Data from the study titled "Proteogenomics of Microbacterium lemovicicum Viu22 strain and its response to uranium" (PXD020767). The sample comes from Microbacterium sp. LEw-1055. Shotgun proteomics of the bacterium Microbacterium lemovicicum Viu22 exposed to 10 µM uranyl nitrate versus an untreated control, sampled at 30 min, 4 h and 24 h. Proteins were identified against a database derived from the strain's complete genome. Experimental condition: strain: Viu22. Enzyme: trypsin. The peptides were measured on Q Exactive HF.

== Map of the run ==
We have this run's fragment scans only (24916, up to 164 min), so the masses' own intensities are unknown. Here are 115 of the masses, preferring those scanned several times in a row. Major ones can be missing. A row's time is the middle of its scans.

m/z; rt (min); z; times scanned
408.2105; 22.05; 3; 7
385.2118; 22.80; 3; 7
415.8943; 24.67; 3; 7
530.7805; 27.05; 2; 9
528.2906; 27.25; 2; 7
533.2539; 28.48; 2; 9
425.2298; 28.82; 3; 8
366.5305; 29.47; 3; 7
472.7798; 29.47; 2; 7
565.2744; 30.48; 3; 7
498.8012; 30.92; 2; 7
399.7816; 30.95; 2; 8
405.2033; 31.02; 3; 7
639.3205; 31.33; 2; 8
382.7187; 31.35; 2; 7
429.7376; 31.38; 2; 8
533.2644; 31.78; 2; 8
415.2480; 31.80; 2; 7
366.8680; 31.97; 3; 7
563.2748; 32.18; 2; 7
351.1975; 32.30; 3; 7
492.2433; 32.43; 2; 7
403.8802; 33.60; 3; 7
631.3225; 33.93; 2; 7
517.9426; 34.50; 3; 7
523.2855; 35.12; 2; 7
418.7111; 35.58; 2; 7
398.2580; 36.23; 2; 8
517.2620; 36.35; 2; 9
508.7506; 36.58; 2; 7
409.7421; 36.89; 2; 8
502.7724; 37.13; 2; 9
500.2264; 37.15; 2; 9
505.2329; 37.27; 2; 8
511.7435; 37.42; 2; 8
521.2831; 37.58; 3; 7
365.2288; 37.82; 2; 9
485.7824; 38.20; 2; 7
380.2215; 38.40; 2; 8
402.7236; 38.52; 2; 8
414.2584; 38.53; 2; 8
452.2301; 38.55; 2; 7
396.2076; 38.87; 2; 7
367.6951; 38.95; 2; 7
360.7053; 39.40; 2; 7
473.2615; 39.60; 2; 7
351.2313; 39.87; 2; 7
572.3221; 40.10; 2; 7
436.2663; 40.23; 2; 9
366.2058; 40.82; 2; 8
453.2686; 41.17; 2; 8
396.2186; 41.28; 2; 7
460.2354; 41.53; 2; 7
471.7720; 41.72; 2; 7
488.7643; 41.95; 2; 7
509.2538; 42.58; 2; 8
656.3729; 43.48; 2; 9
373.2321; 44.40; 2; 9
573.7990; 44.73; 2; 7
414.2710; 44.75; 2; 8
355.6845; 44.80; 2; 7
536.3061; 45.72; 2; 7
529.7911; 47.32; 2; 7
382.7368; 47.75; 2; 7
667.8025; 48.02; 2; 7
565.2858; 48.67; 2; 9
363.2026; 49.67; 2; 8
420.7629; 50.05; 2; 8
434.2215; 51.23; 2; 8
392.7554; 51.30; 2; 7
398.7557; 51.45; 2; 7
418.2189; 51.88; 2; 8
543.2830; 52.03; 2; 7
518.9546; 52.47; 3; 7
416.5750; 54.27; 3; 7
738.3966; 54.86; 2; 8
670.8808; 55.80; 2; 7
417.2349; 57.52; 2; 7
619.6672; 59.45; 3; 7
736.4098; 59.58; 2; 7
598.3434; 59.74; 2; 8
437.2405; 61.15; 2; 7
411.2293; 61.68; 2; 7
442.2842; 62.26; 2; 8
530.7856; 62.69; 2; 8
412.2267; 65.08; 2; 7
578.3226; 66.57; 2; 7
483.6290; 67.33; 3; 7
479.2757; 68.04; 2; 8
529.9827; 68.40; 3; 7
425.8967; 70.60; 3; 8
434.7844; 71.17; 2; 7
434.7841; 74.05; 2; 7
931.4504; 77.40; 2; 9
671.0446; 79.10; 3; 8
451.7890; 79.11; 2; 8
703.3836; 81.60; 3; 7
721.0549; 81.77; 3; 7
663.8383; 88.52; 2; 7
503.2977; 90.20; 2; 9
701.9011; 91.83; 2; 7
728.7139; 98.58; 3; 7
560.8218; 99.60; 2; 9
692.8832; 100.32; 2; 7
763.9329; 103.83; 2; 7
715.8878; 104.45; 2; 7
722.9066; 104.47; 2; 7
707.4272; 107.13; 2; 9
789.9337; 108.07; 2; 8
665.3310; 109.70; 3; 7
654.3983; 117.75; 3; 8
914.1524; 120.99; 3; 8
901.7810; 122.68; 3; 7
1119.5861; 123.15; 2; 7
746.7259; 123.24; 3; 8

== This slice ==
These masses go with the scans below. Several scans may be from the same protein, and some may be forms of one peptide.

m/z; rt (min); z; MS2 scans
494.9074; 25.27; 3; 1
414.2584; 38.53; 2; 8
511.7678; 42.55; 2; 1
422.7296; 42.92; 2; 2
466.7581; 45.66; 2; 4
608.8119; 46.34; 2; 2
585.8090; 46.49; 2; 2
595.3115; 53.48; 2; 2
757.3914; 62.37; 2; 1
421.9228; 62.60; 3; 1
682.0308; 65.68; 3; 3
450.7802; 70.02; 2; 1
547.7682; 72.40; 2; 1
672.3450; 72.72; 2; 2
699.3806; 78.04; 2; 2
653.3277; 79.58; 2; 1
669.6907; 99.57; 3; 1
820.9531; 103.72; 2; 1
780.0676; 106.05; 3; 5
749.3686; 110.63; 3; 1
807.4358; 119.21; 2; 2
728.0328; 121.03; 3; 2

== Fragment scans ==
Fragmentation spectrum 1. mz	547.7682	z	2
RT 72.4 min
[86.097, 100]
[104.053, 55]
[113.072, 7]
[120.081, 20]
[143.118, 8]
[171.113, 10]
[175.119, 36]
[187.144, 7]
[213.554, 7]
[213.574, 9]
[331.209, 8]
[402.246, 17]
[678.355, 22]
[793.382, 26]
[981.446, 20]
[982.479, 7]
Plausible peptides: {"LGMDEFAGVR": "99%"}
Ion assignments:
| m/z | ion |
|---|---|
| 86.097 | imm(L/I) |
| 104.053 | imm(M) |
| 175.119 | y1 |
| 793.382 | y7 |
| 678.355 | y6 |
| 981.446 | y9 |
| 120.081 | imm(F) |
| 402.246 | y4 |
| 171.113 | b2 |
| 143.118 | a2 |
| 331.209 | y3 |

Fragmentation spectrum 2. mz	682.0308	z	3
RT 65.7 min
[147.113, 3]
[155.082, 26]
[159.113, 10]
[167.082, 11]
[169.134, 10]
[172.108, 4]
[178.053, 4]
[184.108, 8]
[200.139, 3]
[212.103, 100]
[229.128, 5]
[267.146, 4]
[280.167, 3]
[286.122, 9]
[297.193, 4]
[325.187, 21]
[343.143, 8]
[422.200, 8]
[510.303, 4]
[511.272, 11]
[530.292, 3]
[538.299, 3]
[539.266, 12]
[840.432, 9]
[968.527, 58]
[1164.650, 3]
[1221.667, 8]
Plausible peptides: {"GGVPNIPGMGPVPGAGRPGASAK": "90%"}
Ion assignments:
| m/z | ion |
|---|---|
| 968.527 | y11 |
| 325.187 | internal PNI |
| 539.266 | internal PGMGPV |
| 286.122 | internal PGM |
| 343.143 | internal PGMG |
| 1221.667 | y14 |
| 510.303 | a6 |
| 147.113 | y1 |
| 538.299 | b6 |
| 530.292 | y6 |
| 1164.650 | y13 |
| 200.139 | y2-H2O |

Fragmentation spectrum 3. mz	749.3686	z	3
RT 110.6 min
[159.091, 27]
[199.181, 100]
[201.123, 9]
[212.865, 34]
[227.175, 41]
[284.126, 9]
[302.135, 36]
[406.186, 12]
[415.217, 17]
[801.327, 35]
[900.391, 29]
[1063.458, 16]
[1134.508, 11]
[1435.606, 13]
Plausible peptides: {"LLSDVIGLDWAYVHEEAC[+57.0215]R": "90%"}
Ion assignments:
| m/z | ion |
|---|---|
| 199.181 | a2 |
| 227.175 | b2 |
| 302.135 | internal SDV |
| 801.327 | y6 |
| 900.391 | y7 |
| 159.091 | imm(W) |
| 415.217 | internal LSDV |
| 1063.458 | y8 |
| 1435.606 | y11 |
| 406.186 | y3 |
| 1134.508 | y9 |
| 201.123 | internal LS |
| 284.126 | internal SDV-H2O |

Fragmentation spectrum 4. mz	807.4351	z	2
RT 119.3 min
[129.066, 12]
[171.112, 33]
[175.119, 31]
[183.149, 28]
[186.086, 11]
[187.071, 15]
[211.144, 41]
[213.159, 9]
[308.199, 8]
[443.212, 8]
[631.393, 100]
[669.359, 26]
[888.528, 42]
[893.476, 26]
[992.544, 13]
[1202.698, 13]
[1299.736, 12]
Plausible peptides: {"GAGEPPLVFDPFLVR": "99%"}
Ion assignments:
| m/z | ion |
|---|---|
| 631.393 | y5 |
| 211.144 | internal PL |
| 175.119 | y1 |
| 183.149 | internal PL-CO |
| 669.359 | internal PPLVFD |
| 893.476 | y7 |
| 187.071 | internal GE |
| 1202.698 | y10 |
| 992.544 | y8 |
| 129.066 | b2 |
| 1299.736 | y11 |
| 186.086 | b3 |
| 213.159 | internal LV |

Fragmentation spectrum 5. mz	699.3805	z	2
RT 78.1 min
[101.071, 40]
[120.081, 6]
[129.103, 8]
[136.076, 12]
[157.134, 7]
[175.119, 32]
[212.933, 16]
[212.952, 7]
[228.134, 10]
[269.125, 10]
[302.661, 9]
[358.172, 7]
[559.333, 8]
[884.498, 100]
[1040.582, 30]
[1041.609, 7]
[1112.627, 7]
Plausible peptides: {"ASQAGVPVEVWVR": "90%"}
From: Polyphosphate kinase (ppk, A0A147F6V8, Microbacterium testaceum)
Ion assignments:
| m/z | ion |
|---|---|
| 884.498 | y7 |
| 101.071 | imm(Q) |
| 175.119 | y1 |
| 1040.582 | y9 |
| 269.125 | b3-H2O |
| 228.134 | internal AGV |
| 559.333 | y4 |
| 358.172 | b4 |

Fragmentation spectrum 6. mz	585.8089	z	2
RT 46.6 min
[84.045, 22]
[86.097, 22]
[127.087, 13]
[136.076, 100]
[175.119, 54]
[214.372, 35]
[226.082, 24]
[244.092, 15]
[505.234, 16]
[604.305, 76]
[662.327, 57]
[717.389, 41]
Plausible peptides: {"ADGPLIVQSDR": "99%"}
From: DNA 3'-5' helicase (DC432_05975, A0A2T7WQJ0, Microbacterium testaceum)
Ion assignments:
| m/z | ion |
|---|---|
| 604.305 | y5 |
| 175.119 | y1 |
| 717.389 | y6 |
| 226.082 | b3-H2O |
| 86.097 | imm(L/I) |
| 84.045 | imm(Q-NH3) |
| 505.234 | y4 |
| 244.092 | b3 |

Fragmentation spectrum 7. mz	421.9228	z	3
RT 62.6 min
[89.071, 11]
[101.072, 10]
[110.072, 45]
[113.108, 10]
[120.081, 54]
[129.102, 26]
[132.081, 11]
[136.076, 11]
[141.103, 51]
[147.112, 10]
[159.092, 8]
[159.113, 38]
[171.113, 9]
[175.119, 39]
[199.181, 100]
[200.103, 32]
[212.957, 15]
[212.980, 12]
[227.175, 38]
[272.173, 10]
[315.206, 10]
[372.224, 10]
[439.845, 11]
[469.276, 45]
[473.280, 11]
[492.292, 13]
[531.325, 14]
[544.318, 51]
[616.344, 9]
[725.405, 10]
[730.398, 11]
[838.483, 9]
Plausible peptides: {"LIAQLGHSVLGR": "90%"}
Ion assignments:
| m/z | ion |
|---|---|
| 199.181 | a2 |
| 110.072 | imm(H) |
| 175.119 | y1 |
| 227.175 | b2 |
| 531.325 | y5 |
| 725.405 | y7 |
| 101.072 | imm(Q) |
| 838.483 | y8 |

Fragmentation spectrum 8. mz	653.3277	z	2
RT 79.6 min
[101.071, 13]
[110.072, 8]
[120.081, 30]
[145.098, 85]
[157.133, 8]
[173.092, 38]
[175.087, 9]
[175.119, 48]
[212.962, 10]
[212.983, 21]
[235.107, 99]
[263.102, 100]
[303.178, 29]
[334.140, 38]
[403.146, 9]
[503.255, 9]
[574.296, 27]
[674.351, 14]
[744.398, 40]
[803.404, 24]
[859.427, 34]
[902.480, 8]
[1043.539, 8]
Plausible peptides: {"DFALDGIAAEQR": "99%"}
Ion assignments:
| m/z | ion |
|---|---|
| 263.102 | b2 |
| 235.107 | a2 |
| 175.119 | y1 |
| 744.398 | y7 |
| 334.140 | b3 |
| 859.427 | y8 |
| 120.081 | imm(F) |
| 303.178 | y2 |
| 574.296 | y5 |
| 101.071 | imm(Q) |
| 503.255 | y4 |
| 1043.539 | y10 |

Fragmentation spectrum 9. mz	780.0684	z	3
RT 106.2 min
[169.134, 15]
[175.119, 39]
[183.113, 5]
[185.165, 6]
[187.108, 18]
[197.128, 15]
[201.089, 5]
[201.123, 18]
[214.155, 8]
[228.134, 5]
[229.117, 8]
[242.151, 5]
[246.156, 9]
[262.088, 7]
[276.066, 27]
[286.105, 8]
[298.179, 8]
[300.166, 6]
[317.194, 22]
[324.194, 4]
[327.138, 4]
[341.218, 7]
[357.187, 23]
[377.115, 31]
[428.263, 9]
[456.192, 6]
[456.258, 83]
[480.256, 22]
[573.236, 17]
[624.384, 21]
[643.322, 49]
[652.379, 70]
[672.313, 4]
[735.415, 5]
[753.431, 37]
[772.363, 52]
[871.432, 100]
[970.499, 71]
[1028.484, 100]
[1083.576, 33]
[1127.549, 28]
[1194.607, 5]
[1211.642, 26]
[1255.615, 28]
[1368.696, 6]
Plausible peptides: {"RAEVPVTC[+57.0215]DVQLVVEYYAAR": "99%"}
From: Small ribosomal subunit protein uS4 (rpsD, A0A147ESQ4, Microbacterium testaceum)
Ion assignments:
| m/z | ion |
|---|---|
| 871.432 | y7 |
| 1028.484 | b9 |
| 456.258 | b4 |
| 970.499 | y8 |
| 652.379 | b6 |
| 772.363 | y6 |
| 643.322 | y5 |
| 175.119 | y1 |
| 753.431 | b7 |
| 1083.576 | y9 |
| 377.115 | internal TC[+57.0215]D |
| 1127.549 | b10 |
| 1255.615 | b11 |
| 276.066 | internal C[+57.0215]D |
| 1211.642 | y10 |
| 357.187 | b3 |
| 317.194 | y3 |
| 480.256 | y4 |
| 624.384 | a6 |
| 201.123 | internal VT |
| 573.236 | internal PVTC[+57.0215]D |
| 169.134 | internal VP-CO |
| 197.128 | internal VP |
| 246.156 | y2 |
| 428.263 | a4 |
| 214.155 | internal QL-CO |
| 298.179 | internal PVT |
| 229.117 | internal EV |
| 341.218 | internal VQL |
| 262.088 | internal TC[+57.0215] |
| 300.166 | y3-NH3 |
| 1368.696 | b12 |
| 228.134 | internal VQ |
| 242.151 | internal QL |
| 1194.607 | y10-NH3 |
| 201.089 | internal AE |
| 735.415 | b7-H2O |
| 183.113 | internal VT-H2O |

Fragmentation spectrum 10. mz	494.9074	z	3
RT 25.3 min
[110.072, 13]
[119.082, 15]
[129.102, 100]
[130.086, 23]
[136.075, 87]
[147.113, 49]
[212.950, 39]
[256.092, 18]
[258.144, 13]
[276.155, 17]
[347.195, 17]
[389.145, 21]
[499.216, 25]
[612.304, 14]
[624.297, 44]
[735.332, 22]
Plausible peptides: {"DKDGTITQGGYAEK": "90%"}
Ion assignments:
| m/z | ion |
|---|---|
| 129.102 | y1-H2O |
| 136.075 | imm(Y) |
| 147.113 | y1 |
| 624.297 | y6 |
| 499.216 | b5-H2O |
| 130.086 | y1-NH3 |
| 735.332 | y7-NH3 |
| 276.155 | y2 |
| 347.195 | y3 |
| 612.304 | b6-H2O |
| 258.144 | y2-H2O |

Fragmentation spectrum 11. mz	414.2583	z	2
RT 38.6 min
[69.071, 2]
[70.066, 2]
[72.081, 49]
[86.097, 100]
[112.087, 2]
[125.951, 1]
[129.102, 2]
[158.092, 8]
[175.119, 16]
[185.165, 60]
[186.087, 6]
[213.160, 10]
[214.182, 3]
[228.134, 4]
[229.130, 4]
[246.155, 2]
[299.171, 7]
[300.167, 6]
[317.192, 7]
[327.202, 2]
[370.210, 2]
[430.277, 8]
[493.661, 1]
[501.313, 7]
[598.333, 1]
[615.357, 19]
Plausible peptides: {"VINALAAR": "99%"}
Ion assignments:
| m/z | ion |
|---|---|
| 86.097 | imm(L/I) |
| 185.165 | a2 |
| 72.081 | imm(V) |
| 615.357 | y6 |
| 175.119 | y1 |
| 213.160 | b2 |
| 158.092 | y1-NH3 |
| 430.277 | y4 |
| 317.192 | y3 |
| 501.313 | y5 |
| 299.171 | internal INA |
| 186.087 | internal NA |
| 300.167 | y3-NH3 |
| 229.130 | y2-NH3 |
| 228.134 | internal IN |
| 327.202 | b3 |
| 370.210 | internal NALA |
| 112.087 | imm(R-NH3) |
| 246.155 | y2 |
| 598.333 | y6-NH3 |

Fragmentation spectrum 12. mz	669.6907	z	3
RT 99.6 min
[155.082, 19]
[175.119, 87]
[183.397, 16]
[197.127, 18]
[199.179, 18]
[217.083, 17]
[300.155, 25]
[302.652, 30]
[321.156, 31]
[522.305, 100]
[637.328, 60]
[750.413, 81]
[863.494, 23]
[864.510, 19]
Plausible peptides: {"IKVNSMVDEQIIDALYR": "90%"}
From: a variant or close relative of Polyphosphate kinase (ppk, A0A147F6V8, Microbacterium testaceum)
Ion assignments:
| m/z | ion |
|---|---|
| 522.305 | y4 |
| 175.119 | y1 |
| 750.413 | y6 |
| 637.328 | y5 |
| 321.156 | y2-NH3 |
| 300.155 | internal IDA |
| 863.494 | y7 |

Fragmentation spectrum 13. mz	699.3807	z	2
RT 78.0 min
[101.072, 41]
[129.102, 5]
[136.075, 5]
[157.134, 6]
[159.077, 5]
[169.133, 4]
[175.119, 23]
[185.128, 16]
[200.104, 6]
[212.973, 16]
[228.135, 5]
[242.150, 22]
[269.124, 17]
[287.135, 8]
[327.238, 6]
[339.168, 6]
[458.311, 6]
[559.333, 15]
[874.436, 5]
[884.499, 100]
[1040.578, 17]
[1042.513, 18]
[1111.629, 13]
Same precursor as scan 5 and at about the same time. Shared peaks include scan 5's y1, y4, y7 and y9.
Plausible peptides: {"ASQAGVPVEVWVR": "99%"}
From: Polyphosphate kinase (ppk, A0A147F6V8, Microbacterium testaceum)
Ion assignments:
| m/z | ion |
|---|---|
| 884.499 | y7 |
| 101.072 | imm(Q) |
| 175.119 | y1 |
| 269.124 | b3-H2O |
| 1040.578 | y9 |
| 559.333 | y4 |
| 1111.629 | y10 |
| 287.135 | b3 |
| 200.104 | internal QA |
| 159.077 | b2 |
| 228.135 | internal AGV |

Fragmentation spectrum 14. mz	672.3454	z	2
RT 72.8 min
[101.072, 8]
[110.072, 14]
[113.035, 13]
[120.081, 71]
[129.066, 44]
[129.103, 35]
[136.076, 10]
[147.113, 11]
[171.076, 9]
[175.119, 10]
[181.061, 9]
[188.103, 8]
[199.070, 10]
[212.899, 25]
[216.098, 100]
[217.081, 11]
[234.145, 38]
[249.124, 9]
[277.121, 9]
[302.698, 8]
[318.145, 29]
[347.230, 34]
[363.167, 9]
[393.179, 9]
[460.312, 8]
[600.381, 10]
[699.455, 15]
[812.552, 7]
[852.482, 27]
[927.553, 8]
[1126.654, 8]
Plausible peptides: no peptide assigned

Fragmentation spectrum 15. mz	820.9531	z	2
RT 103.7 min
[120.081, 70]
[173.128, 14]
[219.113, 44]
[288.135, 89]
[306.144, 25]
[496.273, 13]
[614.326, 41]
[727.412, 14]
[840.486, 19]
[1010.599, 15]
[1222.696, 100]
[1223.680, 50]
Plausible peptides: {"FASIPDAVLIPVEGGR": "99%"}
Ion assignments:
| m/z | ion |
|---|---|
| 1222.696 | y12 |
| 288.135 | b3-H2O |
| 120.081 | imm(F) |
| 219.113 | b2 |
| 614.326 | y6 |
| 306.144 | b3 |
| 840.486 | y8 |
| 1010.599 | y10 |
| 727.412 | y7 |
| 496.273 | internal PDAVL |

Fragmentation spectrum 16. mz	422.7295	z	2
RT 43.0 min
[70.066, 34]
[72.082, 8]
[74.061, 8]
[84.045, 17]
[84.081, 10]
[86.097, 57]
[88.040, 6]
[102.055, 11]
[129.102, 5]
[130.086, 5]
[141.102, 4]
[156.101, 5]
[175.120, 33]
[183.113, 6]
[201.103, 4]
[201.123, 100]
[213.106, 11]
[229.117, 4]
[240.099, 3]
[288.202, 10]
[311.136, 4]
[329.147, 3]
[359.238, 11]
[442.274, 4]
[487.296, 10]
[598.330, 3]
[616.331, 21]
Plausible peptides: {"DIEQAIR": "98%"}
From: homocysteine desulfhydrase (DC432_14000, A0A2T7W1T5, Microbacterium testaceum)
Ion assignments:
| m/z | ion |
|---|---|
| 201.123 | a2 |
| 86.097 | imm(L/I) |
| 175.120 | y1 |
| 616.331 | y5 |
| 84.045 | imm(E-H2O) |
| 359.238 | y3 |
| 102.055 | imm(E) |
| 288.202 | y2 |
| 487.296 | y4 |
| 88.040 | a1 |
| 311.136 | internal EQA-H2O |
| 229.117 | b2 |
| 329.147 | internal EQA |
| 598.330 | y5-H2O |

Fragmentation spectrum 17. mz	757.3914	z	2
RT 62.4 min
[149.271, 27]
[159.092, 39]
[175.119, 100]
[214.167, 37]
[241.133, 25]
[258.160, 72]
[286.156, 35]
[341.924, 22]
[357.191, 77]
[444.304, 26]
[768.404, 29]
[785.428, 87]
Plausible peptides: {"WVALSGDPEDIRR": "90%"}
Ion assignments:
| m/z | ion |
|---|---|
| 175.119 | y1 |
| 785.428 | y6 |
| 357.191 | b3 |
| 258.160 | a2 |
| 159.092 | imm(W) |
| 286.156 | b2 |
| 768.404 | y6-NH3 |
| 444.304 | y3 |

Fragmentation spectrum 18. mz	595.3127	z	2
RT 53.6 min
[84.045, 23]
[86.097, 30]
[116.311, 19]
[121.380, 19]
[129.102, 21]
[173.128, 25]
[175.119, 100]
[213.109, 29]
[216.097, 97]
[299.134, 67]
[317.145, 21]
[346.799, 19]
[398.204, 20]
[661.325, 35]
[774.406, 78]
Plausible peptides: {"TNTVLSLGNDR": "99%"}
From: Demethylmenaquinone methyltransferase (menG, A0A147EY98, Microbacterium testaceum)
Ion assignments:
| m/z | ion |
|---|---|
| 175.119 | y1 |
| 216.097 | b2 |
| 774.406 | y7 |
| 299.134 | b3-H2O |
| 661.325 | y6 |
| 86.097 | imm(L/I) |
| 317.145 | b3 |
| 398.204 | b4-H2O |

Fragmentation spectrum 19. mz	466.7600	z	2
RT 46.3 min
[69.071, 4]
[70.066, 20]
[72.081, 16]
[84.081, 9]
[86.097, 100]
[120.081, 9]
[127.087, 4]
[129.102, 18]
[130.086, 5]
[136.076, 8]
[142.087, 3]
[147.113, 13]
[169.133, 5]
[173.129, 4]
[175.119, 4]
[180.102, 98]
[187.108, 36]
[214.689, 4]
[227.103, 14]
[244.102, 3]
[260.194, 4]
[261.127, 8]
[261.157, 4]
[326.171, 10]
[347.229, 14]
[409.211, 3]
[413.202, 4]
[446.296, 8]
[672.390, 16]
Plausible peptides: {"IM[+15.9949]PEVSLK": "99%"}
Ion assignments:
| m/z | ion |
|---|---|
| 86.097 | imm(L/I) |
| 187.108 | internal VS |
| 70.066 | imm(P) |
| 129.102 | y1-H2O |
| 672.390 | y6 |
| 72.081 | imm(V) |
| 227.103 | internal PE |
| 347.229 | y3 |
| 147.113 | y1 |
| 326.171 | internal PEV |
| 84.081 | imm(K-NH3) |
| 446.296 | y4 |
| 261.127 | b2 |
| 130.086 | y1-NH3 |
| 413.202 | internal PEVS |
| 260.194 | y2 |

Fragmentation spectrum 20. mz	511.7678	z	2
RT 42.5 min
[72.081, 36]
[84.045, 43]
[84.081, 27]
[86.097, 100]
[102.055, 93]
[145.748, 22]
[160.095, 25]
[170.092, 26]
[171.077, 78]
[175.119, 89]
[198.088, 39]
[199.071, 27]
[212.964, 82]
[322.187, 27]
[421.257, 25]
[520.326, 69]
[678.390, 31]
Plausible peptides: {"QSESAVVFR": "95%"}
Ion assignments:
| m/z | ion |
|---|---|
| 102.055 | imm(E) |
| 175.119 | y1 |
| 520.326 | y4 |
| 84.045 | imm(E-H2O) |
| 198.088 | b2-H2O |
| 72.081 | imm(V) |
| 678.390 | y6 |
| 199.071 | b2-NH3 |
| 322.187 | y2 |
| 421.257 | y3 |

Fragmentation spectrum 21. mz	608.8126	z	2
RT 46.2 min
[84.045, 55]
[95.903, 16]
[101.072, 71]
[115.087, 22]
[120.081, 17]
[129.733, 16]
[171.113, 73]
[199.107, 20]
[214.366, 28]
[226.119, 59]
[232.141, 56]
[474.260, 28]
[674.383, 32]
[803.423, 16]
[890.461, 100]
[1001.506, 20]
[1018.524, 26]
Plausible peptides: {"TPQSESLLEGR": "99%"}
Ion assignments:
| m/z | ion |
|---|---|
| 890.461 | y8 |
| 171.113 | a2 |
| 101.072 | imm(Q) |
| 226.119 | internal PQ |
| 232.141 | y2 |
| 84.045 | imm(E-H2O) |
| 674.383 | y6 |
| 474.260 | y4 |
| 1018.524 | y9 |
| 199.107 | b2 |
| 1001.506 | y9-NH3 |
| 803.423 | y7 |

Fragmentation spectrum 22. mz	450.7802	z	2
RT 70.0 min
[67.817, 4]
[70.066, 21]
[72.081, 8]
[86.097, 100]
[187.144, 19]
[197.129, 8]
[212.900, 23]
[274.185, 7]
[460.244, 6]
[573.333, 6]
Plausible peptides: {"LTLLADRV": "90%"}
From: SAM-dependent methyltransferase (NS220_02845, A0A147F0E4, Microbacterium testaceum)
Ion assignments:
| m/z | ion |
|---|---|
| 86.097 | imm(L/I) |
| 187.144 | a2 |
| 72.081 | imm(V) |
| 197.129 | b2-H2O |
| 274.185 | y2 |
| 460.244 | y4 |
| 573.333 | y5 |

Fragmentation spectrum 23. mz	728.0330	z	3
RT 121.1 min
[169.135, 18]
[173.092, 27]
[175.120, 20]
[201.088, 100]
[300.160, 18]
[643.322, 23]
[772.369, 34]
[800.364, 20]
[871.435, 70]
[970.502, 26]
Relative to scan 9, the neutral mass is about 156.11 Da lighter. The peaks in common include scan 9's y1, y5, y6, y7 and y8. Moved by the same mass: that scan's b3 to 201.088 (b2 here), b4 to 300.160 (b3 here).
Plausible peptides: {"AEVPVTC[+57.0215]DVQLVVEYYAAR": "90%"}
From: Small ribosomal subunit protein uS4 (rpsD, A0A147ESQ4, Microbacterium testaceum)
Ion assignments:
| m/z | ion |
|---|---|
| 201.088 | b2 |
| 871.435 | y7 |
| 772.369 | y6 |
| 173.092 | a2 |
| 970.502 | y8 |
| 643.322 | y5 |
| 175.120 | y1 |
| 300.160 | b3 |

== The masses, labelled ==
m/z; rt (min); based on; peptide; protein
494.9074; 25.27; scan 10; DKDGTITQGGYAEK; -
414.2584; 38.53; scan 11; VINALAAR; -
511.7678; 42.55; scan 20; QSESAVVFR; -
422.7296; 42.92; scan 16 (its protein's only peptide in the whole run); DIEQAIR; homocysteine desulfhydrase (A0A2T7W1T5) (rests on one peptide)
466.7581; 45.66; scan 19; IM[+15.9949]PEVSLK; -
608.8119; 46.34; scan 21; TPQSESLLEGR; -
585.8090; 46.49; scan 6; ADGPLIVQSDR; DNA 3'-5' helicase (A0A2T7WQJ0)
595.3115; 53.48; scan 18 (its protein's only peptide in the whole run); TNTVLSLGNDR; menG (rests on one peptide)
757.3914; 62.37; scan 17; WVALSGDPEDIRR; -
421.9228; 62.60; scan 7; LIAQLGHSVLGR; -
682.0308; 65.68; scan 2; GGVPNIPGMGPVPGAGRPGASAK; -
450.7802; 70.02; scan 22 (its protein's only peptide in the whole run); LTLLADRV; SAM-dependent methyltransferase (A0A147F0E4) (rests on one peptide)
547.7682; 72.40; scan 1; LGMDEFAGVR; -
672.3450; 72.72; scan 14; unknown; -
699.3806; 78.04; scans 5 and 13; ASQAGVPVEVWVR; ppk
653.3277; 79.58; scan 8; DFALDGIAAEQR; -
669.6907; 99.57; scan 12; IKVNSMVDEQIIDALYR; a variant or close relative of ppk
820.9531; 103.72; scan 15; FASIPDAVLIPVEGGR; -
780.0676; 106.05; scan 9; RAEVPVTC[+57.0215]DVQLVVEYYAAR; rpsD
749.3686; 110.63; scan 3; LLSDVIGLDWAYVHEEAC[+57.0215]R; -
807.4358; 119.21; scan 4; GAGEPPLVFDPFLVR; -
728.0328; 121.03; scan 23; AEVPVTC[+57.0215]DVQLVVEYYAAR; rpsD

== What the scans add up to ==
- Scans 5, 12 and 13: 2 peptides of Polyphosphate kinase (ppk, A0A147F6V8, Microbacterium testaceum) or of its close relatives.
- Scans 9 and 23: 2 peptides of Small ribosomal subunit protein uS4 (rpsD, A0A147ESQ4, Microbacterium testaceum). These scans cover residues 190-209 of its 209 residues.